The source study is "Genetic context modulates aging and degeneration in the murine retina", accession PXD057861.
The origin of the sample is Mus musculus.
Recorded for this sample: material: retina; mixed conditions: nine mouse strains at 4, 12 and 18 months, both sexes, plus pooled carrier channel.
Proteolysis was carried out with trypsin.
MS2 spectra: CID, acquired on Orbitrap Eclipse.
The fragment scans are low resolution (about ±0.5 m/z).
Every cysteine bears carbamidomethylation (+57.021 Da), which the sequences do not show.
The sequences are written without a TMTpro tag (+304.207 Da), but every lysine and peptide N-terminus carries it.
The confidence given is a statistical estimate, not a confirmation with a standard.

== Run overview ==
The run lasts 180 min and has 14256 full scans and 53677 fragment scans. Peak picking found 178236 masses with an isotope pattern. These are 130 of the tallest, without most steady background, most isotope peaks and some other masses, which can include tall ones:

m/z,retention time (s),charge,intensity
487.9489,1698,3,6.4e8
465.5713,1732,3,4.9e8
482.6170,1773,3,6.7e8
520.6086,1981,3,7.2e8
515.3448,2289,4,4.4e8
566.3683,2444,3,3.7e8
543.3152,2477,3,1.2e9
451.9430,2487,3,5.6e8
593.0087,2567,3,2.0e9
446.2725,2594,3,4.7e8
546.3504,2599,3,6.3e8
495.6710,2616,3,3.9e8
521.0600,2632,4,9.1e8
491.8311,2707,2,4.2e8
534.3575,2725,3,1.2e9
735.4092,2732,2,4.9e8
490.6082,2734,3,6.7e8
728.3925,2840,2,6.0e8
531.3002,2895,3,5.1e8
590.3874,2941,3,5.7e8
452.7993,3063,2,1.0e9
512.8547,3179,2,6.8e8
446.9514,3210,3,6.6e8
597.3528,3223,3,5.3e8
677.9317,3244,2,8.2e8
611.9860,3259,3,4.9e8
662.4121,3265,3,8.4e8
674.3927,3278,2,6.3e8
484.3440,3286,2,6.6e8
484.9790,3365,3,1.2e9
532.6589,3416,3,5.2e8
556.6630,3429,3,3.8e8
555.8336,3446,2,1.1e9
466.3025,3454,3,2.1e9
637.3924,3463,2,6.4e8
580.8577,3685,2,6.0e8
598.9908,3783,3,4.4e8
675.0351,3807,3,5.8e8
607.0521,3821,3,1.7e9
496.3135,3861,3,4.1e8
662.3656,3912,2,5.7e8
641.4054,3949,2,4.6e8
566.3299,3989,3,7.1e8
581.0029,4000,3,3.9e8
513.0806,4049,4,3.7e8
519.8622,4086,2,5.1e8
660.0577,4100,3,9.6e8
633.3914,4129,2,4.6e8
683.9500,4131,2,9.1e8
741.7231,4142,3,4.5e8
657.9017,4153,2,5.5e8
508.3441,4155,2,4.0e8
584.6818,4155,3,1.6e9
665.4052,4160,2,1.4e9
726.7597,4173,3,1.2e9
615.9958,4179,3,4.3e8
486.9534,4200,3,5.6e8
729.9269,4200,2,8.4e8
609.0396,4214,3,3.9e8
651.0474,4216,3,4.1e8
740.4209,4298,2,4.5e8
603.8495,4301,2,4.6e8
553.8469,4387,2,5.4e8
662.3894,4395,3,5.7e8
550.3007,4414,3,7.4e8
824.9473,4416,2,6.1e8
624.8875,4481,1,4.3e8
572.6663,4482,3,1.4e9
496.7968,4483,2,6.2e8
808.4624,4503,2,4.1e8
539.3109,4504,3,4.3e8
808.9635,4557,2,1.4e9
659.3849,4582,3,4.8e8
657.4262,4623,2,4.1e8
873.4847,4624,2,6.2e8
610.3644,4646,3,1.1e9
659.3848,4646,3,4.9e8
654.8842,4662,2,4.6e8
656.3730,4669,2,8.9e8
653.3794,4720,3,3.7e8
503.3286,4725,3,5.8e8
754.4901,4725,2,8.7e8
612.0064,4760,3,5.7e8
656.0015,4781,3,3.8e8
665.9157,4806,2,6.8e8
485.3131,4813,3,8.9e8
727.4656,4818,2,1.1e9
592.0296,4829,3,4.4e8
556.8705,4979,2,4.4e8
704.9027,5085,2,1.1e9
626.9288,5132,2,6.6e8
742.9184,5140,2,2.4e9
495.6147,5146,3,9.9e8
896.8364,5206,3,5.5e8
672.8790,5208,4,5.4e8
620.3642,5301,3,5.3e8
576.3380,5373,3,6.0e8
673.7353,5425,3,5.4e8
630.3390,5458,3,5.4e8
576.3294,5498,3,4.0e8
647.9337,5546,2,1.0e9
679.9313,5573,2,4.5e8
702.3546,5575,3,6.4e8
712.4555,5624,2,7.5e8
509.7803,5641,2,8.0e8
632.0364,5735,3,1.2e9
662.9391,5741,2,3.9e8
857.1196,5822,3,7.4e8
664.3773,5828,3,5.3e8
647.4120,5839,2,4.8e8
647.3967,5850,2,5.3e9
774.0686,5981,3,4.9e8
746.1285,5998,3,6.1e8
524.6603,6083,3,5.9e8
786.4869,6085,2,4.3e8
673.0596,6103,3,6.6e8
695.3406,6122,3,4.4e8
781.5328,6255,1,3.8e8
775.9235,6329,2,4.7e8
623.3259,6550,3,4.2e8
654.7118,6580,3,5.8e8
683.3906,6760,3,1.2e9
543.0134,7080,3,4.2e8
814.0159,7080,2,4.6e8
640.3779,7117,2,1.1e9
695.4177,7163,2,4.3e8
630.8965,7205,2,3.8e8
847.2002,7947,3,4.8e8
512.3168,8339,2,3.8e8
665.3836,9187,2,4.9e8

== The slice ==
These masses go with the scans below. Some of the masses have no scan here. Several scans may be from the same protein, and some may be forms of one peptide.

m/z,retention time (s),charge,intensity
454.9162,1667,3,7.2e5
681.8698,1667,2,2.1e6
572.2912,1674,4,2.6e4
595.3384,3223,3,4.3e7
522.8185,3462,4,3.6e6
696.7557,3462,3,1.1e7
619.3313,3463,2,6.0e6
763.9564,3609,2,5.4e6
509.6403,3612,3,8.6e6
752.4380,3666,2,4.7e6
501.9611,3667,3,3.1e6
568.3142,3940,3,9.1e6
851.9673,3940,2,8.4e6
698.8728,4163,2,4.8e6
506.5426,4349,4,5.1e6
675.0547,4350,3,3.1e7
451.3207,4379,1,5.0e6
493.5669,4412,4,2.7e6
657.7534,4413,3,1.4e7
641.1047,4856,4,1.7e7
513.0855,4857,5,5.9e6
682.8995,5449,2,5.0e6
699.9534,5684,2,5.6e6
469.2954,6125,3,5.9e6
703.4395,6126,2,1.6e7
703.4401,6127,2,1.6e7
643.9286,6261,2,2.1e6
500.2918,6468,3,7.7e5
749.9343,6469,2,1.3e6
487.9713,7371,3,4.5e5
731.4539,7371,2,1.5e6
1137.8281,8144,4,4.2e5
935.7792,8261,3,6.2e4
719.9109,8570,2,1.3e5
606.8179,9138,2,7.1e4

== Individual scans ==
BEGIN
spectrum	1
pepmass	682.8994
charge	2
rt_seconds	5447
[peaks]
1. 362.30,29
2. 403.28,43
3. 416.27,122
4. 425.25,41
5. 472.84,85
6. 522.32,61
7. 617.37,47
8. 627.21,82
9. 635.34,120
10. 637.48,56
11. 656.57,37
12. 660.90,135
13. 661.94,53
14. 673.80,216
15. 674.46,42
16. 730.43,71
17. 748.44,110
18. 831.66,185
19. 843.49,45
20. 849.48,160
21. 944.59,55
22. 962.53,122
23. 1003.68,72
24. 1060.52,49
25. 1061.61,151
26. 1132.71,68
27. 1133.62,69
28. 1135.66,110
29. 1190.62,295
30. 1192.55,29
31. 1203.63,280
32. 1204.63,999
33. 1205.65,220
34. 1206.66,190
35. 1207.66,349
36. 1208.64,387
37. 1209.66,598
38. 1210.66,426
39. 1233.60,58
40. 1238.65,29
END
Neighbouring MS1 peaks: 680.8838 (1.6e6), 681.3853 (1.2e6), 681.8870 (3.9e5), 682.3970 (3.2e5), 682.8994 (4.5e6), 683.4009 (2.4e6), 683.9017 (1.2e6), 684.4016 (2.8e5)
Interpretation: GCILTLVER - 99%
From: Eukaryotic translation initiation factor 3 subunit C (Eif3c, Q8R1B4)
Explained peaks: b1 = 362.30, y3 = 403.28, b2 = 522.32, b3 = 635.34, precursor-H2O++ = 673.80, b4 = 748.44, y7 = 843.49, b5 = 849.48, b6-H2O = 944.59, b6 = 962.53, y8 = 1003.68, b7 = 1061.61, b8 = 1190.62

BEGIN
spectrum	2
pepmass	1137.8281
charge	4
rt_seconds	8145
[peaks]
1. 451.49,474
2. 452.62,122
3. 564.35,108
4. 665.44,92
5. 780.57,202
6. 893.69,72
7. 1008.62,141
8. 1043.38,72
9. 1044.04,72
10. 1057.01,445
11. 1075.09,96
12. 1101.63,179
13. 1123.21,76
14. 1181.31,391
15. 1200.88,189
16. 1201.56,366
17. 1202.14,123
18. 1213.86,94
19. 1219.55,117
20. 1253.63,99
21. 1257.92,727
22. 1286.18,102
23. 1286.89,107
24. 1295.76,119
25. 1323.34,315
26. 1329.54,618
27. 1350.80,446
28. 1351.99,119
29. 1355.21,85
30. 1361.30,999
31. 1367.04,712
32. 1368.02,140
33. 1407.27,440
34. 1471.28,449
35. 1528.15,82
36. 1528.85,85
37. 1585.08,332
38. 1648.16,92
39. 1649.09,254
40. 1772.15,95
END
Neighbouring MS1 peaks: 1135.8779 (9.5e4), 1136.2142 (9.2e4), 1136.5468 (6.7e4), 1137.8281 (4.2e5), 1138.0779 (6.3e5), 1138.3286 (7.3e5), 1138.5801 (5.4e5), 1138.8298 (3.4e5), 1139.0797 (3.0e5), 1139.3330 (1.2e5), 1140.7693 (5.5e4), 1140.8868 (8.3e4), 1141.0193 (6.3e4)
Interpretation: MVDEDQDEEEEKDSILGQLQNLQNMDLDTIK - 90%
From: Complexin-4 (Cplx4, Q80WM3)
Explained peaks: y1 = 451.49, y1 M+1 = 452.62, y2 = 564.35, y3 = 665.44, y4 = 780.57, y5 = 893.69, y6 = 1008.62, b12++ = 1043.38, y16++ = 1075.09, b15++ = 1201.56, y8 = 1253.63, b16++ = 1257.92, b17++ = 1286.18, b21++ = 1528.15, b23++ = 1648.16

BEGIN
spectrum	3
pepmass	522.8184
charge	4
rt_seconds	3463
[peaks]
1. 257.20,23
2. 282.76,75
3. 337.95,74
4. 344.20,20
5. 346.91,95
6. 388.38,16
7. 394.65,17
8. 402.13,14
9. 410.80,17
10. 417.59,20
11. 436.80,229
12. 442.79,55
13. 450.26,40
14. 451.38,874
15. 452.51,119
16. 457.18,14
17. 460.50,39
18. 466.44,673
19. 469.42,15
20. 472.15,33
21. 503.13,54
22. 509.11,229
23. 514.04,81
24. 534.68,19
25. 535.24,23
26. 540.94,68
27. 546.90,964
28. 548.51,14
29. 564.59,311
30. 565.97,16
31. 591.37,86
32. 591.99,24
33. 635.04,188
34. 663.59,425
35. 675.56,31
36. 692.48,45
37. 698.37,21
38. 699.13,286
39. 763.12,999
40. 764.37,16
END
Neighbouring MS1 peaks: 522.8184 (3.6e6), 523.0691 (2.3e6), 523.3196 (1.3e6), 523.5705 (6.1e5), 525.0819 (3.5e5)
Interpretation: KESDLSGAQIK - 99%
From: Lamin-B1 (Lmnb1, P14733)
Explained peaks: y2++ = 282.76, y3++ = 346.91, y1 = 451.38, y1 M+1 = 452.51, y2 = 564.59, b5++ = 591.37, b6++ = 635.04, b7++ = 663.59, y3-NH3 = 675.56, y3 = 692.48, b8++ = 699.13, b9++ = 763.12

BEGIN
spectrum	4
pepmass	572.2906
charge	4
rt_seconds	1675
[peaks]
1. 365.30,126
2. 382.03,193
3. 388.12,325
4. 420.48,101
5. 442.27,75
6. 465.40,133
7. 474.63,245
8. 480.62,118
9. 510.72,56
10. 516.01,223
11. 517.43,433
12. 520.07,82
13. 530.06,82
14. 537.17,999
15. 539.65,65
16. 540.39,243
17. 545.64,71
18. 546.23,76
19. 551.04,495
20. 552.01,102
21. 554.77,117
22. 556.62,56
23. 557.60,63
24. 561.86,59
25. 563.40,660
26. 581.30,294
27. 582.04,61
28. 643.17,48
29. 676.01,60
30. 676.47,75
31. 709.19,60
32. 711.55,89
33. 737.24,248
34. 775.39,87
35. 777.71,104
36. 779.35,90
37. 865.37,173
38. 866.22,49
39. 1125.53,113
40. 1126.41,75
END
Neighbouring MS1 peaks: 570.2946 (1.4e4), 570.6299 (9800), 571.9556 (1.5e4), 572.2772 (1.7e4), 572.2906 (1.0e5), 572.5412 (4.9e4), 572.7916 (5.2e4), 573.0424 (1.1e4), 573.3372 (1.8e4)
Interpretation: HTGEKPYQCGQCGR - 99%
From: Zinc finger protein 869 (Zfp869, Q9DC47)
Explained peaks: b4++ = 365.30, b1 = 442.27, b7+++ = 474.63, b8+++ = 517.43, y4 or y10+++ = 520.07, y9++ = 563.40, b5++ = 581.30, b7++ = 711.55, y6 = 737.24, b8++ = 775.39, y10++ = 779.35, y7 = 865.37, y7 M+1 = 866.22, y9 = 1125.53, y9 M+1 = 1126.41

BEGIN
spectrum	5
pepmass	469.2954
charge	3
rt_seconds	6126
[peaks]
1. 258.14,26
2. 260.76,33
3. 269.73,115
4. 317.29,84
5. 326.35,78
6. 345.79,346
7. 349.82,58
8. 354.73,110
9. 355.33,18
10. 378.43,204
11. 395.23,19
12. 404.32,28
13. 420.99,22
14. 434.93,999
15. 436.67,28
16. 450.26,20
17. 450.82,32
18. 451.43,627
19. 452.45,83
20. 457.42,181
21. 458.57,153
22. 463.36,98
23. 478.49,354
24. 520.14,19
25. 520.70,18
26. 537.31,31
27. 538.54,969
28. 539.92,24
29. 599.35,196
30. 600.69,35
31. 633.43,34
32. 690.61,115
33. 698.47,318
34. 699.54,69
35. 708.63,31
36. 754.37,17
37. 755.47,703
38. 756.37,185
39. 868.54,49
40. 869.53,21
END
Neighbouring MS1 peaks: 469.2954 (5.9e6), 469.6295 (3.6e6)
Interpretation: FFVGLSK - 99%
From: Putative hydrolase DDAH2 (Ddah2, Q99LD8) (or a close relative)
Explained peaks: y2++ = 269.73, y3++ = 326.35, y4-H2O++ = 345.79, y4++ = 354.73, b4++ = 378.43, y5++ = 404.32, b5++ = 434.93, y1 = 451.43, y1 M+1 = 452.45, precursor-H2O+++ = 463.36, b6++ = 478.49, y2 = 538.54, b2 = 599.35, y3-H2O = 633.43, b3 = 698.47, b3 M+1 = 699.54, y4 = 708.63, b4 = 755.47, b4 M+1 = 756.37, b5 = 868.54, b5 M+1 = 869.53

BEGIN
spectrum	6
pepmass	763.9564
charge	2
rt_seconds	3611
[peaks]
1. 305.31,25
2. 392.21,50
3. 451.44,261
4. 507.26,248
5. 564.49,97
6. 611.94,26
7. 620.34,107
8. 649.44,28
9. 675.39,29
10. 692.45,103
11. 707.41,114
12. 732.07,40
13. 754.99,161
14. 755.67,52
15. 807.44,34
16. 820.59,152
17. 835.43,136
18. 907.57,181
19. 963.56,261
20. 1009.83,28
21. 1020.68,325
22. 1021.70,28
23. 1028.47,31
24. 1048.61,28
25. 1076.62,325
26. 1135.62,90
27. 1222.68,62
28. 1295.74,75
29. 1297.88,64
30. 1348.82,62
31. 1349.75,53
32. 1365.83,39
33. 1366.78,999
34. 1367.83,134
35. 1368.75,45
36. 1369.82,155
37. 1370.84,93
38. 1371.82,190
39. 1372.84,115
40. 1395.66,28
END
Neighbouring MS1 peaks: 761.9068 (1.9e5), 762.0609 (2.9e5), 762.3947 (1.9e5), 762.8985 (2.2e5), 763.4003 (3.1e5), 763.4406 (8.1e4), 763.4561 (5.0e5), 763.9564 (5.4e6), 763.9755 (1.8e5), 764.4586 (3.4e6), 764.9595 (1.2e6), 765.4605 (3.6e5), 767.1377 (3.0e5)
Compared with scan 3, the neutral mass is about 561.35 Da lighter. The peaks in common include scan 3's y1, y2 and y3.
Interpretation: SDLSGAQIK - 99%
From: Lamin-B1 (Lmnb1, P14733)
Explained peaks: b1 = 392.21, y1 = 451.44, b2 = 507.26, y2 = 564.49, b3 = 620.34, y3-NH3 = 675.39, y3 = 692.45, b4 = 707.41, precursor-H2O++ = 754.99, a6 = 807.44, y5 = 820.59, b6 = 835.43, y6 = 907.57, b7 = 963.56, y7 = 1020.68, y7 M+1 = 1021.70, a8 = 1048.61, b8 = 1076.62, y8 = 1135.62

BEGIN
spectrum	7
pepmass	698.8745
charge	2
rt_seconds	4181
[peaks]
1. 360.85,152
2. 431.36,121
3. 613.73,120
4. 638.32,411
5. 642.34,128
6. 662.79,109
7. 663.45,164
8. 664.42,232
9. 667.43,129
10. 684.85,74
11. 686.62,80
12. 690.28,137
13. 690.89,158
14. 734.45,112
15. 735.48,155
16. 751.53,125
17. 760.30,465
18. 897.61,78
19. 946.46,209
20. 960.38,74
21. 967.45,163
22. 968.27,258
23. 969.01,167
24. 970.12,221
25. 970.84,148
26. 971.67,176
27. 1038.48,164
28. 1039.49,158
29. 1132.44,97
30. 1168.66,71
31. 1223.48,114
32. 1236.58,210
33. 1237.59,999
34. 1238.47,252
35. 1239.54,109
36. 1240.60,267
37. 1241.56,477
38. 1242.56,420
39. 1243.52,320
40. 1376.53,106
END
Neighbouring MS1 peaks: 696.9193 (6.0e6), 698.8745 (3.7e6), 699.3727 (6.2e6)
Interpretation: no reliable match

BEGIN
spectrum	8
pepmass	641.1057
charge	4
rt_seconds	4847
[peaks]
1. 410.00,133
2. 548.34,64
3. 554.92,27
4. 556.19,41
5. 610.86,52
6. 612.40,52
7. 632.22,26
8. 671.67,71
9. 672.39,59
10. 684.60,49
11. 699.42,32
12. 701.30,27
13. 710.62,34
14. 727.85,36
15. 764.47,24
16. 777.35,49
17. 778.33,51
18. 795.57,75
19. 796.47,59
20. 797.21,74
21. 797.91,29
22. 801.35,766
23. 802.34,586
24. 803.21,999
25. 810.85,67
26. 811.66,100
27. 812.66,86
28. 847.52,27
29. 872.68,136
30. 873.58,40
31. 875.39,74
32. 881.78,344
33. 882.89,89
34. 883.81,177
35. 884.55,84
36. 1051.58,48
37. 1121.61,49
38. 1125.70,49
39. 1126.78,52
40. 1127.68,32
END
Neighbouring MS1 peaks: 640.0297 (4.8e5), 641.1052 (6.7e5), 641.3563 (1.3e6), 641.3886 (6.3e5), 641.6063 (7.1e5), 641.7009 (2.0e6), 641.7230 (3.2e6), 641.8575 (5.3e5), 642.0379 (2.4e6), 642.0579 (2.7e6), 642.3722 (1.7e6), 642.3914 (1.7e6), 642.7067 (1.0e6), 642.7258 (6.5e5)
Interpretation: RPPSAFFLFCSENRPK - 99%
From: High mobility group protein B2 (Hmgb2, P30681)
Explained peaks: y4++ = 410.00, y2 = 548.34, b8++ = 610.86, b9++ = 684.60, y9++ = 727.85, b10++ = 764.47, b5-H2O = 795.57, y10++ = 801.35, b12++ = 872.68

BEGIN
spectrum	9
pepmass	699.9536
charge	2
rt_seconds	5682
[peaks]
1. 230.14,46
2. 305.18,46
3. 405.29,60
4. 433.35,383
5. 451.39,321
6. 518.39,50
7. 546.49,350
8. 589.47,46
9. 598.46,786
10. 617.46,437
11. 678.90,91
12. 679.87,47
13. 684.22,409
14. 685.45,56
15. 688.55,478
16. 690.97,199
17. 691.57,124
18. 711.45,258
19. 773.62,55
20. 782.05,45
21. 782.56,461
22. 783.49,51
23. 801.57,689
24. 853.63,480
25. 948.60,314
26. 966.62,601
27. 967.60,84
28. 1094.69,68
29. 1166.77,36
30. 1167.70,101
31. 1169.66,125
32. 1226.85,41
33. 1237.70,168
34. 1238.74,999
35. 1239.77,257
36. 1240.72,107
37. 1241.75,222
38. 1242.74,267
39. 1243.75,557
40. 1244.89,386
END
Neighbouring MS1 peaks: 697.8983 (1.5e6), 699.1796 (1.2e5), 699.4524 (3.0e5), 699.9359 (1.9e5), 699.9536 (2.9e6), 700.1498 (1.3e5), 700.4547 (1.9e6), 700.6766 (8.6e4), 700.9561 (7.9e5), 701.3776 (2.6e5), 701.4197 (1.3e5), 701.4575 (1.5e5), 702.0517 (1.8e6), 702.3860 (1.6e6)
Interpretation: QLAAIFK - 99%
From: Matrix-remodeling-associated protein 7 (Mxra7, Q9CZH7)
Explained peaks: a1 = 405.29, b1 = 433.35, y1 = 451.39, a2 = 518.39, b2 = 546.49, a3 = 589.47, y2 = 598.46, b3 = 617.46, b4 = 688.55, precursor-H2O++ = 690.97, y3 = 711.45, a5 = 773.62, y4 = 782.56, b5 = 801.57, y5 = 853.63, b6 = 948.60, y6 = 966.62, y6 M+1 = 967.60

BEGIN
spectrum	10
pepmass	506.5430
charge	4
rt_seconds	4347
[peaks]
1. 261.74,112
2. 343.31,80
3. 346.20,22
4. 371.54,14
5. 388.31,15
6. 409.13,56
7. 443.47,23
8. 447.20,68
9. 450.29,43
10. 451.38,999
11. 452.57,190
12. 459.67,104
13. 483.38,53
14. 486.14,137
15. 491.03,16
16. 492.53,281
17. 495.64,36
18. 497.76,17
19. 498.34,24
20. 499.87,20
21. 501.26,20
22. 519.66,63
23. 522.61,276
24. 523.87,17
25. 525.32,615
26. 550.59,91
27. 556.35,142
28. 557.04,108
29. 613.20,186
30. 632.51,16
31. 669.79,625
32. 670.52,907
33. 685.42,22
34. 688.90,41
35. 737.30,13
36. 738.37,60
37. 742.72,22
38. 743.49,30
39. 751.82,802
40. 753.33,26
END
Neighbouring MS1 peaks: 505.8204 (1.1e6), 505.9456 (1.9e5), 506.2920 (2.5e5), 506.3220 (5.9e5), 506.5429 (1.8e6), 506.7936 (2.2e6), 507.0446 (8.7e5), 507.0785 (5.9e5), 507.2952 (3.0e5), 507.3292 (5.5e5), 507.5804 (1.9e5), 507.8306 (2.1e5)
Interpretation: AEHDQLLLNYAK - 99%
From: Lamin-B1 (Lmnb1, P14733)
Explained peaks: y2++ = 261.74, y3++ = 343.31, b5++ = 443.47, y1 = 451.38, y1 M+1 = 452.57, b7++ = 556.35, b8++ = 613.20, b9++ = 669.79, y3 = 685.42, b10++ = 751.82

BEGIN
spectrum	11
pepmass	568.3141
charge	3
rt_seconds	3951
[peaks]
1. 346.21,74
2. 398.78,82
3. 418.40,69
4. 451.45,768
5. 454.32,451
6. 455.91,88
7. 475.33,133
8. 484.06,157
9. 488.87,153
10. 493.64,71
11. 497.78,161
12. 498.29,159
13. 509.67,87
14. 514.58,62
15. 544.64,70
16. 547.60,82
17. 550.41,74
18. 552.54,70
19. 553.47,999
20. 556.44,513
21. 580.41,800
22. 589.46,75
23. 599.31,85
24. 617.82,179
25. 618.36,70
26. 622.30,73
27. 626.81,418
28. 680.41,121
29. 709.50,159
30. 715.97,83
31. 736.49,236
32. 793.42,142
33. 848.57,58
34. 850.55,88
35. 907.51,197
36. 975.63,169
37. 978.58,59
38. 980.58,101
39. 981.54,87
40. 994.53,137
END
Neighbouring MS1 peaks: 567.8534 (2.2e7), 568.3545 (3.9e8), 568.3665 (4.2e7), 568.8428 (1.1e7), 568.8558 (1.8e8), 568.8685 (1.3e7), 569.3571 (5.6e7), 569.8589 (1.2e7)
Interpretation: NLGFGGGSEEK - 99%
From: Complexin-4 (Cplx4, Q80WM3)
Explained peaks: y4++ = 398.78, y5-H2O++ = 418.40, y1 = 451.45, b7++ = 454.32, y6++ = 455.91, y7-H2O++ = 475.33, b8-H2O++ = 488.87, b8++ = 497.78, b9-H2O++ = 553.47, y2 = 580.41, b3 = 589.46, b10-H2O++ = 617.82, b10++ = 626.81, y3 = 709.50, b4 = 736.49, b5 = 793.42, b6 = 850.55, b7 = 907.51, b8 = 994.53

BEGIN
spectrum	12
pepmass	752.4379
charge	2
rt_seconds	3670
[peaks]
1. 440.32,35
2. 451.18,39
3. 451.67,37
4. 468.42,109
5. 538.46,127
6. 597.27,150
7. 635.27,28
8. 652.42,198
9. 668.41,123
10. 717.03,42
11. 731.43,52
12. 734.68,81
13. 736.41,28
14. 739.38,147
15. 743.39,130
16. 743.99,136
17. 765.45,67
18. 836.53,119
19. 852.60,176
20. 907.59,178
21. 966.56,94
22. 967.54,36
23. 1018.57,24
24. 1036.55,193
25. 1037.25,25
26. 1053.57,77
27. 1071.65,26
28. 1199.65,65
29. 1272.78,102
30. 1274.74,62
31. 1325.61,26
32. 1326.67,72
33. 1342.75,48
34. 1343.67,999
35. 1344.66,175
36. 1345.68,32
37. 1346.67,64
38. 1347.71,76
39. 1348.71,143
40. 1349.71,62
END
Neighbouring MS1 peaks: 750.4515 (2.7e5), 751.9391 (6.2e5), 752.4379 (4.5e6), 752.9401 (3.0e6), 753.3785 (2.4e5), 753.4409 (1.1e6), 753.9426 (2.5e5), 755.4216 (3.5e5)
Interpretation: YEAALNSK - 99%
From: Lamin-B1 (Lmnb1, P14733)
Explained peaks: a1 = 440.32, b1 = 468.42, y2 = 538.46, b2 = 597.27, y3 = 652.42, b3 = 668.41, b4 = 739.38, precursor-H2O++ = 743.39, y4 = 765.45, y5 = 836.53, b5 = 852.60, y6 = 907.59, b6 = 966.56, b6 M+1 = 967.54, y7-H2O = 1018.57, y7 or b7-NH3 = 1036.55, b7 = 1053.57

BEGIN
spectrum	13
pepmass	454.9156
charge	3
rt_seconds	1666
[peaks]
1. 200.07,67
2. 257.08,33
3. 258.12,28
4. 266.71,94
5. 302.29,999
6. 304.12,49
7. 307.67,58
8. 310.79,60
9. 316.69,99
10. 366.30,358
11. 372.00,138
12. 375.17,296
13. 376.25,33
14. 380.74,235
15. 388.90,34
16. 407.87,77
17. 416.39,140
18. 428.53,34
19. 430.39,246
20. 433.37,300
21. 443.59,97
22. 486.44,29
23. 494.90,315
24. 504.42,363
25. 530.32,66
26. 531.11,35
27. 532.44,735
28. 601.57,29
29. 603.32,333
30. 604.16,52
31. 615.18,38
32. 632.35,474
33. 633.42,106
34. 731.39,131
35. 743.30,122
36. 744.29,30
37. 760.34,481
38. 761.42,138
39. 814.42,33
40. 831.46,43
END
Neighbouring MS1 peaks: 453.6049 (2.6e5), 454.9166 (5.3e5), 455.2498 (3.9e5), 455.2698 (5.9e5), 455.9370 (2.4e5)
Interpretation: QVAQQEAER - 99%
From: Prohibitin 1 (Phb1, P67778)
Explained peaks: b2++ = 266.71, b3++ = 302.29, y2 = 304.12, y5-H2O++ = 307.67, y5++ = 316.69, b4++ = 366.30, y6-H2O++ or y6-NH3++ = 372.00, y3 = 375.17, y3 M+1 = 376.25, y6++ = 380.74, y7++ = 416.39, b5++ = 430.39, b1 = 433.37, b6++ = 494.90, a2 or y4 = 504.42, b7++ = 530.32, b2 = 532.44, b3 = 603.32, b3 M+1 = 604.16, y5 = 632.35, y5 M+1 = 633.42, b4 = 731.39, y6-NH3 = 743.30, y6-NH3 M+1 = 744.29, y6 = 760.34, y6 M+1 = 761.42, y7-NH3 = 814.42, y7 = 831.46

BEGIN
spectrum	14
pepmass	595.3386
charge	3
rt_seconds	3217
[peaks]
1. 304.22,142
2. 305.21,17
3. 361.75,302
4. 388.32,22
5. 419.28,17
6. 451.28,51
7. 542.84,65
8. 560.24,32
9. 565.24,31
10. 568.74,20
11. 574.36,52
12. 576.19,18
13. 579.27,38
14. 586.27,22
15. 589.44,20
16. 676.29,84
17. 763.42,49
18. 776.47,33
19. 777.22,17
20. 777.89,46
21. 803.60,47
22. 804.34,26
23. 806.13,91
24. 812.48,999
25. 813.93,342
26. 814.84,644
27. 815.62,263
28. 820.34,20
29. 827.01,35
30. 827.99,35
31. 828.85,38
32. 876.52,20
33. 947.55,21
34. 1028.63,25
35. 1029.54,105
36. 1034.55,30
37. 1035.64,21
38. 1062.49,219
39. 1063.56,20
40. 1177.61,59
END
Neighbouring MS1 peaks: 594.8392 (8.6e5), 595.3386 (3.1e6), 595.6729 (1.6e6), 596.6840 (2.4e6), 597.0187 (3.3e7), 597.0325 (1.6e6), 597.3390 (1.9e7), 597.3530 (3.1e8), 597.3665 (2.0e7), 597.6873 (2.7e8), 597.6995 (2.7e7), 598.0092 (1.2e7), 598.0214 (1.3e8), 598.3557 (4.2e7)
Interpretation: NCLALADDRK - 99%
From: Core histone macro-H2A.1 (Macroh2a1, Q9QZQ8)
Explained peaks: y2++ = 304.22, y3++ = 361.75, b1 = 419.28, y1 = 451.28, b2 = 579.27, y2-H2O = 589.44, b4 = 763.42, b5 = 876.52, b6 = 947.55, b7 = 1062.49, b7 M+1 = 1063.56, b8 = 1177.61

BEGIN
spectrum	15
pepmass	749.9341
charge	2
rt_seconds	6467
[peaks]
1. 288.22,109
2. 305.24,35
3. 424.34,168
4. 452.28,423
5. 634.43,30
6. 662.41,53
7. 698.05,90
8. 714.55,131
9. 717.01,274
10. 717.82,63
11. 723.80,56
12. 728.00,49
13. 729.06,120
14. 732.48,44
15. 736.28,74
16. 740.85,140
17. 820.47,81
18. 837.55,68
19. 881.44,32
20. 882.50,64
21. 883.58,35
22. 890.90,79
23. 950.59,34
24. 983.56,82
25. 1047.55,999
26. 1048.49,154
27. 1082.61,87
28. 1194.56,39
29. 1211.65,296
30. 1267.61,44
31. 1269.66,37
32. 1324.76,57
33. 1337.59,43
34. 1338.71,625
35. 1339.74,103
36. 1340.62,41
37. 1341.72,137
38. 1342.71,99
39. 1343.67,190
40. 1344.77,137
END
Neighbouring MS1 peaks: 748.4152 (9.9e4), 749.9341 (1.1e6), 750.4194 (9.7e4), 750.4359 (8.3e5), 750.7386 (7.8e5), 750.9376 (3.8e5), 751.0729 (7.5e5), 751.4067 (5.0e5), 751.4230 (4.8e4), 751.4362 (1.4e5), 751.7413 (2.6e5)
Interpretation: FPLTGYVELR - 99%
From: NADH dehydrogenase [ubiquinone] iron-sulfur protein 3, mitochondrial (Ndufs3, Q9DCT2)
Explained peaks: y2 = 288.22, a1 = 424.34, b1 = 452.28, a3 = 634.43, b3 = 662.41, y6 = 736.28, precursor-H2O++ = 740.85, b5 = 820.47, y7 = 837.55, y8 = 950.59, b6 = 983.56, y9 = 1047.55, y9 M+1 = 1048.49, b7 = 1082.61, b8 = 1211.65, b9 = 1324.76

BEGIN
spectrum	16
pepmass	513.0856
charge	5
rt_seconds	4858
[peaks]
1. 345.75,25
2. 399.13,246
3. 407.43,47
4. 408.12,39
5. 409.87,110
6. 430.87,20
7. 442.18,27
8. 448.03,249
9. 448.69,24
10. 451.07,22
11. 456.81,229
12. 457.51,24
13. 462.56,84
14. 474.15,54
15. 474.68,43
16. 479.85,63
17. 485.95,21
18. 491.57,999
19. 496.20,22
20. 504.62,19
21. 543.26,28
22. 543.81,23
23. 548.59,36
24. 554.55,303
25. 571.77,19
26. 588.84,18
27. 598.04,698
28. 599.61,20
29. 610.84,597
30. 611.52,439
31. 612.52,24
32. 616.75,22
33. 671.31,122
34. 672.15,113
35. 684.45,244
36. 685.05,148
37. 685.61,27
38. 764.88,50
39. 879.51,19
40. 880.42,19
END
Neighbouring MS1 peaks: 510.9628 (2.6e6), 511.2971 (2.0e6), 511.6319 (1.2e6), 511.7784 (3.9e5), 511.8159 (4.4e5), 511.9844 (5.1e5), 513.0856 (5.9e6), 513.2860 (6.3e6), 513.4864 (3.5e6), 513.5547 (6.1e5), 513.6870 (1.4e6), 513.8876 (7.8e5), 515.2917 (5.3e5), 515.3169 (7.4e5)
Same neutral mass as scan 8, at another charge and at about the same time. The peaks in common include that scan's b8++, b9++ and y4++.
Interpretation: RPPSAFFLFCSENRPK - 99%
From: High mobility group protein B2 (Hmgb2, P30681)
Explained peaks: b5++ = 407.43, y4++ = 409.87, y8+++ = 448.03, b7++ = 554.55, y7++ = 598.04, b8++ = 610.84, y8++ = 671.31, b9++ = 684.45

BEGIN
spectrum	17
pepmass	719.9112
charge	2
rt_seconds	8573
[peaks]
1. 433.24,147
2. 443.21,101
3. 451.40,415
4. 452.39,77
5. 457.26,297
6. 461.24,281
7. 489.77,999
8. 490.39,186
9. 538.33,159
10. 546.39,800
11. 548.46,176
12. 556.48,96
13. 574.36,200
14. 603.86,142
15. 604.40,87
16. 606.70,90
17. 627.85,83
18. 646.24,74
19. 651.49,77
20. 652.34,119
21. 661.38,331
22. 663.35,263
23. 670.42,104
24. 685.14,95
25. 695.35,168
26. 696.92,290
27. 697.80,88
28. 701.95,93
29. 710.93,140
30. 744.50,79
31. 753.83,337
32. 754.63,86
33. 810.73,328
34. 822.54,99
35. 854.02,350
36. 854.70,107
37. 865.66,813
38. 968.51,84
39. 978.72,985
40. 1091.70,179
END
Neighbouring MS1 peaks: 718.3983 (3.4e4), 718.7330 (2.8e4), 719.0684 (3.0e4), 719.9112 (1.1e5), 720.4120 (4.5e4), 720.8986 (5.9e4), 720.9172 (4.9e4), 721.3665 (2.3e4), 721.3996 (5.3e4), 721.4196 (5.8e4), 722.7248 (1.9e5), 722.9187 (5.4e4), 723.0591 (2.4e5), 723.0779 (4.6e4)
Interpretation: AATFGLILDDV - 99%
From: Prohibitin 1 (Phb1, P67778)
Explained peaks: y4-H2O = 443.21, y4 = 461.24, b3 = 548.46, y5 = 574.36, b4 = 695.35, precursor-H2O++ = 710.93, y7 = 744.50, b6 = 865.66, b7 = 978.72, b8 = 1091.70

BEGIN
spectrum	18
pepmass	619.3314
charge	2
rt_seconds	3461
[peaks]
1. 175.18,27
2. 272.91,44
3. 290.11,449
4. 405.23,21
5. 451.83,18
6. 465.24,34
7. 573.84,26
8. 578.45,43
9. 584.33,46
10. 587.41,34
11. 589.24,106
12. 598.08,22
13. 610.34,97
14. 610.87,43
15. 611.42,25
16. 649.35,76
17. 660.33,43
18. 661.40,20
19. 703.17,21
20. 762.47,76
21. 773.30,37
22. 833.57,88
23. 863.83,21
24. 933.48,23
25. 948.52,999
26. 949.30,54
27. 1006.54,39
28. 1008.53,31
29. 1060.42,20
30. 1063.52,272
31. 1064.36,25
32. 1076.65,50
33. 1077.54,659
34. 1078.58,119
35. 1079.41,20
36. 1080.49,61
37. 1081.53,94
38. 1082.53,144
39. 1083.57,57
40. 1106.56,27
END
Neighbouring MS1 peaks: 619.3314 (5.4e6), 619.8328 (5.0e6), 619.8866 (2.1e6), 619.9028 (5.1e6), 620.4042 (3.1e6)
Interpretation: CLALADDR - 99%
From: Core histone macro-H2A.1 (Macroh2a1, Q9QZQ8)
Explained peaks: y1 = 175.18, y2 = 290.11, y3 = 405.23, b1 = 465.24, b2 = 578.45, y5 = 589.24, precursor-H2O++ = 610.34, b3 = 649.35, y6 = 660.33, y6 M+1 = 661.40, b4 = 762.47, y7 = 773.30, b5 = 833.57, b6 = 948.52, b7 = 1063.52, b7 M+1 = 1064.36

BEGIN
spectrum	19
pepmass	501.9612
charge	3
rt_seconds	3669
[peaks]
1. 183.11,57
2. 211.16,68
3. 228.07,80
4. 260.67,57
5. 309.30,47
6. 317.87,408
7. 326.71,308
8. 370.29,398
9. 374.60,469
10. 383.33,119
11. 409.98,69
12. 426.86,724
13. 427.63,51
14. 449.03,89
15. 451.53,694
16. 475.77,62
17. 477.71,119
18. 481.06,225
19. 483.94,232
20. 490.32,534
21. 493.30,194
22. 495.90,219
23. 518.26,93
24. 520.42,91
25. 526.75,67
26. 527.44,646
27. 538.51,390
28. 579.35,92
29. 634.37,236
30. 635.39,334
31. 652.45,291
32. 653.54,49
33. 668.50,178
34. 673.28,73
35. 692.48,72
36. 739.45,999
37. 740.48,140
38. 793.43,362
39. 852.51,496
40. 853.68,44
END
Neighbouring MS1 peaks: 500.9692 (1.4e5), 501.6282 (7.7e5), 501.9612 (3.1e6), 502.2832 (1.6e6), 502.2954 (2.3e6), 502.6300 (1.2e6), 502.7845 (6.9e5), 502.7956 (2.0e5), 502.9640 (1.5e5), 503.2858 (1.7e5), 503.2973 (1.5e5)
Same neutral mass as scan 12, in a different charge state and at about the same time. Recurring here: scan 12's b3, b4, b5, y2 and y3.
Interpretation: YEAALNSK - 99%
From: Lamin-B1 (Lmnb1, P14733)
Explained peaks: y3++ = 326.71, b4++ = 370.29, y4++ = 383.33, y5-H2O++ = 409.98, b5++ = 426.86, y1 = 451.53, b6++ = 483.94, y2-H2O = 520.42, b7++ = 527.44, y2 = 538.51, b2-H2O = 579.35, y3-H2O = 634.37, y3 = 652.45, y3 M+1 = 653.54, b3 = 668.50, b4 = 739.45, b4 M+1 = 740.48, b5 = 852.51, b5 M+1 = 853.68

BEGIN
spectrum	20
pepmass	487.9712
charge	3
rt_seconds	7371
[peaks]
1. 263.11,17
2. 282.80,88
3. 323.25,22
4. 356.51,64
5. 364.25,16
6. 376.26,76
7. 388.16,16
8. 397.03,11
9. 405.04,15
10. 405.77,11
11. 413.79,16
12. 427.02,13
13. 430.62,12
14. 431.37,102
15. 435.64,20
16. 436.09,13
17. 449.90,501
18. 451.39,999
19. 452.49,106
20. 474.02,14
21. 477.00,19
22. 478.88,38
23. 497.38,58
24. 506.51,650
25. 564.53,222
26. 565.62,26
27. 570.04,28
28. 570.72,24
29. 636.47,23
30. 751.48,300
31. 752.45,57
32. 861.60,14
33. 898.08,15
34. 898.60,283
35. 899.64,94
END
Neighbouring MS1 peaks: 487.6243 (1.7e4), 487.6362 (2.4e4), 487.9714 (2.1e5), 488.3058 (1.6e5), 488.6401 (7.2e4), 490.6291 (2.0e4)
Interpretation: ALFDFLK - 85%; else FVEAFLK - 10%
Different peptides fit this precursor.
From: Voltage-dependent L-type calcium channel subunit beta-1 (Cacnb1, Q8R3Z5) (or a close relative)
Explained peaks under the best match: y2++ = 282.80, y3++ = 356.51, b5++ = 449.90, y1 = 451.39, y1 M+1 = 452.49, b6-H2O++ = 497.38, b6++ = 506.51, y2 = 564.53, y2 M+1 = 565.62, b3 = 636.47, b4 = 751.48, b4 M+1 = 752.45, b5 = 898.60, b5 M+1 = 899.64

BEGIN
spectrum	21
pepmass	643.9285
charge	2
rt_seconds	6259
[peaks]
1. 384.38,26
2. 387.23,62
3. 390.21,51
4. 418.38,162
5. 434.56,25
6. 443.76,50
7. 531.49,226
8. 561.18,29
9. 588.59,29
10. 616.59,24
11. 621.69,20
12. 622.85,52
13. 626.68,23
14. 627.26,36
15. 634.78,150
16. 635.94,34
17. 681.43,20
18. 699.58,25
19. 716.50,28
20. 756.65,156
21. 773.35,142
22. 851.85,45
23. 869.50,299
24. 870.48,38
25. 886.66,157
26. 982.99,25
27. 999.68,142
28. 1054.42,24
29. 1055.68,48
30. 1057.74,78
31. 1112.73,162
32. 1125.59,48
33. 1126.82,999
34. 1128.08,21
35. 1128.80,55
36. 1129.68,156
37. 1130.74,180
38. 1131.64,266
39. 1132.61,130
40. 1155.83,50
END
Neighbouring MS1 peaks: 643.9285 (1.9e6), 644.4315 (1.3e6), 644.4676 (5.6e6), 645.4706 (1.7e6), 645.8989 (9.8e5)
Interpretation: LLGQGLLLR - 99%
From: Eukaryotic translation initiation factor 3 subunit C (Eif3c, Q8R1B4)
Explained peaks: y3-NH3 = 384.38, a1 = 390.21, b1 = 418.38, b2 = 531.49, b3 = 588.59, precursor-H2O++ = 634.78, b4 = 716.50, y7 = 756.65, b5 = 773.35, y8 or b6-NH3 = 869.50, b6 = 886.66, b7 = 999.68, b8 = 1112.73

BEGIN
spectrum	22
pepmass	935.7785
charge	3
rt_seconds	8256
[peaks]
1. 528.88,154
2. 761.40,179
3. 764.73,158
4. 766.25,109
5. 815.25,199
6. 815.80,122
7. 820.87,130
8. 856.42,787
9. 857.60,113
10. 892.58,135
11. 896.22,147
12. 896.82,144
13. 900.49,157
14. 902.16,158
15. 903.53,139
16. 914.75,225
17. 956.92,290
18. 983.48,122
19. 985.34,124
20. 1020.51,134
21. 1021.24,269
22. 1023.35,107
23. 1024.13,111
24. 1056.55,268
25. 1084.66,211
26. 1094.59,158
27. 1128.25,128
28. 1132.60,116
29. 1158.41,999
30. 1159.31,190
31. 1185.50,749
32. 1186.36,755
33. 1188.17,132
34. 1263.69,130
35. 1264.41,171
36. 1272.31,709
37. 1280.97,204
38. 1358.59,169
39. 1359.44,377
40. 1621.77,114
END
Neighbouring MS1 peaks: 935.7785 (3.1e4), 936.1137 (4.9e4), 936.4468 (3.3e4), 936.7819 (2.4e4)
Interpretation: MYTDIQEPMLNAAQEQFGGNPF - 90%
From: Ubiquilin-2 (Ubqln2, Q9QZM0) (or a close relative)
Explained peaks: b6++ = 528.88, y7 = 766.25, b4 = 815.25, b11++ = 820.87, b12++ = 856.42, a5 = 900.49, b15++ = 1020.51, y9 = 1023.35, b6 = 1056.55, b16++ = 1084.66, y10 = 1094.59, b17++ = 1158.41, b7 = 1185.50, b18++ = 1186.36, b20++ = 1272.31

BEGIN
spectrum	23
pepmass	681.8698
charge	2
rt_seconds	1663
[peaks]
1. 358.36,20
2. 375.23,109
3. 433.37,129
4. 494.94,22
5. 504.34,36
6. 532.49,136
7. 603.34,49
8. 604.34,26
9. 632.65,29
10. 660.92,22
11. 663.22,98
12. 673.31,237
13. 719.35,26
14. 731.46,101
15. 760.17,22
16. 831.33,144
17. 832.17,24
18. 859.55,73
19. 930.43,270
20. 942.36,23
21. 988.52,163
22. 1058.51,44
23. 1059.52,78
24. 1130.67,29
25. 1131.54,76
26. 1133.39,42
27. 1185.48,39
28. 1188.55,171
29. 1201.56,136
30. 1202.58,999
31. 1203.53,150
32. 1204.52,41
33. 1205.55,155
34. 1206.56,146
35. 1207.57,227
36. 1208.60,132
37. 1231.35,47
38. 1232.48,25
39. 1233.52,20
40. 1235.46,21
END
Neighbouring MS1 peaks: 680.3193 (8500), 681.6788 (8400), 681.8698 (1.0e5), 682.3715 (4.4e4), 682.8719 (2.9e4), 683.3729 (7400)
The same neutral mass as scan 13, in a different charge state and at about the same time. The peaks in common include that scan's b1, b2, b3, b4, y3 and y7.
Interpretation: QVAQQEAER - 99%
From: Prohibitin 1 (Phb1, P67778)
Explained peaks: y3 = 375.23, b1 = 433.37, b2 = 532.49, b3 = 603.34, b3 M+1 = 604.34, b4 = 731.46, y7 = 831.33, y7 M+1 = 832.17, b5 = 859.55, y8 = 930.43, b6 = 988.52, b7 = 1059.52, b8 = 1188.55

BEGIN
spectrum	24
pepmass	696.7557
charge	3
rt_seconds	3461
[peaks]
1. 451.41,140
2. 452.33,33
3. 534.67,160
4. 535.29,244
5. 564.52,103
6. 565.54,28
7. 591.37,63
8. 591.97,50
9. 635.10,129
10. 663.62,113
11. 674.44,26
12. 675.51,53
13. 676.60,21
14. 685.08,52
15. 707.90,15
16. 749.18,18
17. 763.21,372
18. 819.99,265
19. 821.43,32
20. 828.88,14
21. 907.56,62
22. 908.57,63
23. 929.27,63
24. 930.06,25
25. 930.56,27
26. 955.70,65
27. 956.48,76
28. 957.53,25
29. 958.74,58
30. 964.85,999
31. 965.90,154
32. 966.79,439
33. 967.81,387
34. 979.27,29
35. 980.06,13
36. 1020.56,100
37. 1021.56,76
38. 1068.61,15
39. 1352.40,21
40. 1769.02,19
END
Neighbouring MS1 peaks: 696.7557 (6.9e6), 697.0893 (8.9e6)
Same neutral mass as scan 3, in a different charge state and at about the same time. Recurring here: scan 3's b5++, b6++, b7++, b9++, y1 and y2.
Interpretation: KESDLSGAQIK - 99%
From: Lamin-B1 (Lmnb1, P14733)
Explained peaks: y1 = 451.41, y1 M+1 = 452.33, b4++ = 535.29, y2 = 564.52, y2 M+1 = 565.54, b5++ = 591.37, b6++ = 635.10, b7++ = 663.62, y3-H2O = 674.44, y3-NH3 = 675.51, b9++ = 763.21, y6 = 907.56, y7 = 1020.56, y7 M+1 = 1021.56, b4 = 1068.61

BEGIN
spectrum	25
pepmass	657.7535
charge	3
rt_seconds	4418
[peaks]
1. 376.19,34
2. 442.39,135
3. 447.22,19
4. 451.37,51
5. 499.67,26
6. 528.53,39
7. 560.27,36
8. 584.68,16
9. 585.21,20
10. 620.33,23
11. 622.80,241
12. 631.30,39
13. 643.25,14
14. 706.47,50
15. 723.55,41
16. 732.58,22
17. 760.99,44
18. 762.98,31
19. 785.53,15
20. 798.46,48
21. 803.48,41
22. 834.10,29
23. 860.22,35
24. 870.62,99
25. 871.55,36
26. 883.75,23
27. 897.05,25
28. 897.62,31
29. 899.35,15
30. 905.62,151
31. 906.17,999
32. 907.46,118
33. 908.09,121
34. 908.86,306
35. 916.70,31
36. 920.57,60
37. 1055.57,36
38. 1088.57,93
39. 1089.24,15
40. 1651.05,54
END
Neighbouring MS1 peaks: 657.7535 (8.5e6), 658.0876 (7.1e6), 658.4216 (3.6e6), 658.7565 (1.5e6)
Interpretation: AALATALGDKK - 99%
From: Lamin-B1 (Lmnb1, P14733)
Explained peaks: b1 = 376.19, y2++ = 442.39, b2 = 447.22, y1 = 451.37, y4++ = 528.53, b3 = 560.27, y5++ = 585.21, y6++ = 620.33, b4 = 631.30, y8++ = 706.47, b5 = 732.58, b10++ = 760.99, y9++ = 762.98, y10++ = 798.46, b6 = 803.48, y2 = 883.75, b7 = 916.70, y4 = 1055.57, b9 = 1088.57

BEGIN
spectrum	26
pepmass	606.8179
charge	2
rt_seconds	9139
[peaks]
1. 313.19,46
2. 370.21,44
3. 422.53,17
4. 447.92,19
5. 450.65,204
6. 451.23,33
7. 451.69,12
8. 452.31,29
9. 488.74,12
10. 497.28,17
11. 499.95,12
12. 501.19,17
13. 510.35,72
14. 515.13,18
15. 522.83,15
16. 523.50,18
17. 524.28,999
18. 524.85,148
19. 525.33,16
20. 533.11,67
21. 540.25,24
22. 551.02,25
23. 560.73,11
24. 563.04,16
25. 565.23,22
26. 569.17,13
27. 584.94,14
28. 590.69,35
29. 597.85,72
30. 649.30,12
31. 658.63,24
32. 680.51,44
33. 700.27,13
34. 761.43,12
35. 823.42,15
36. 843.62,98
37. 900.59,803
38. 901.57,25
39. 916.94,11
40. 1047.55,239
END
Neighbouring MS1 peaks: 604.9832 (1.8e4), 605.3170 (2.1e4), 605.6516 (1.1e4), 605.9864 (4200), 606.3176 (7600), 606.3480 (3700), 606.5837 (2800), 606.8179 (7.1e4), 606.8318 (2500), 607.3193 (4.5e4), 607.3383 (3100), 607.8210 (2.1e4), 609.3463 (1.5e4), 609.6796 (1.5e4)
Interpretation: FLDYGFF - 99%
From: Synaptojanin-1 (Synj1, Q8CHC4)
Explained peaks: y2 = 313.19, y3 = 370.21, y4 = 533.11, b2 = 565.23, precursor-H2O++ = 597.85, b3 = 680.51, b4 = 843.62, b5 = 900.59, b5 M+1 = 901.57, b6 = 1047.55

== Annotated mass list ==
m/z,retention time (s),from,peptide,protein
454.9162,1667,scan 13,QVAQQEAER,Phb1
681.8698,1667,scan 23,QVAQQEAER,Phb1
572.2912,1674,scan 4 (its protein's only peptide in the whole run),HTGEKPYQCGQCGR,Zfp869 (rests on one peptide)
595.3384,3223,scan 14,NCLALADDRK,Macroh2a1
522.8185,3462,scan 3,KESDLSGAQIK,Lmnb1
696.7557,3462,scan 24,KESDLSGAQIK,Lmnb1
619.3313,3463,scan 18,CLALADDR,Macroh2a1
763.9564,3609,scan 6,SDLSGAQIK,Lmnb1
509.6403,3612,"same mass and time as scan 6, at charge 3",SDLSGAQIK,Lmnb1
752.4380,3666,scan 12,YEAALNSK,Lmnb1
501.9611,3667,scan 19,YEAALNSK,Lmnb1
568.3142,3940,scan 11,NLGFGGGSEEK,Cplx4
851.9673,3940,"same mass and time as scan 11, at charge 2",NLGFGGGSEEK,Cplx4
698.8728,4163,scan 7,unlabelled,-
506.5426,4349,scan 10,AEHDQLLLNYAK,Lmnb1
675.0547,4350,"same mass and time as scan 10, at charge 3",AEHDQLLLNYAK,Lmnb1
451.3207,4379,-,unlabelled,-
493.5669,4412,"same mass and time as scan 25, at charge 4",AALATALGDKK,Lmnb1
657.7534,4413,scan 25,AALATALGDKK,Lmnb1
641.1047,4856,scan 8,RPPSAFFLFCSENRPK,Hmgb2
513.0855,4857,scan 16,RPPSAFFLFCSENRPK,Hmgb2
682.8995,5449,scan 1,GCILTLVER,Eif3c
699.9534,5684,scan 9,QLAAIFK,Mxra7
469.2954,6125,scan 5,FFVGLSK,Ddah2 (or a close relative)
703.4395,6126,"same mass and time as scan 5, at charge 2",FFVGLSK,Ddah2 (or a close relative)
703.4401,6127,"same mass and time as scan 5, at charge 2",FFVGLSK,Ddah2 (or a close relative)
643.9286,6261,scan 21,LLGQGLLLR,Eif3c
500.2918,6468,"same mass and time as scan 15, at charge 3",FPLTGYVELR,Ndufs3
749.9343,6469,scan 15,FPLTGYVELR,Ndufs3
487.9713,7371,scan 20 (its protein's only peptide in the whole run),ALFDFLK,Cacnb1 (or a close relative) (rests on one peptide)
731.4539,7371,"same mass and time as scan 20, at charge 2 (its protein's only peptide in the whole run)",ALFDFLK,Cacnb1 (or a close relative) (rests on one peptide)
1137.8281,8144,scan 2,MVDEDQDEEEEKDSILGQLQNLQNMDLDTIK,Cplx4
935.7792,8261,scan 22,MYTDIQEPMLNAAQEQFGGNPF,Ubqln2 (or a close relative)
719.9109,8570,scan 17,AATFGLILDDV,Phb1
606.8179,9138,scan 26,FLDYGFF,Synj1

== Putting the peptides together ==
- Scans 1 and 21: 2 peptides of Eukaryotic translation initiation factor 3 subunit C (Eif3c, Q8R1B4). These scans cover residues 440-448 and 643-651 of its 911 residues.
- Scans 2 and 11: 2 peptides of Complexin-4 (Cplx4, Q80WM3). These scans cover residues 15-25 and 109-139 of its 160 residues.
- Scans 3, 6, 10, 12, 19, 24 and 25: 5 peptides of Lamin-B1 (Lmnb1, P14733). These scans cover residues 113-135, 139-146 and 148-158 of its 588 residues.
- Scans 13, 17 and 23: 2 peptides of Prohibitin 1 (Phb1, P67778). These scans cover residues 158-168 and 187-195 of its 272 residues.
- Scans 14 and 18: 2 peptides of Core histone macro-H2A.1 (Macroh2a1, Q9QZQ8). These scans cover residues 293-302 of its 369 residues.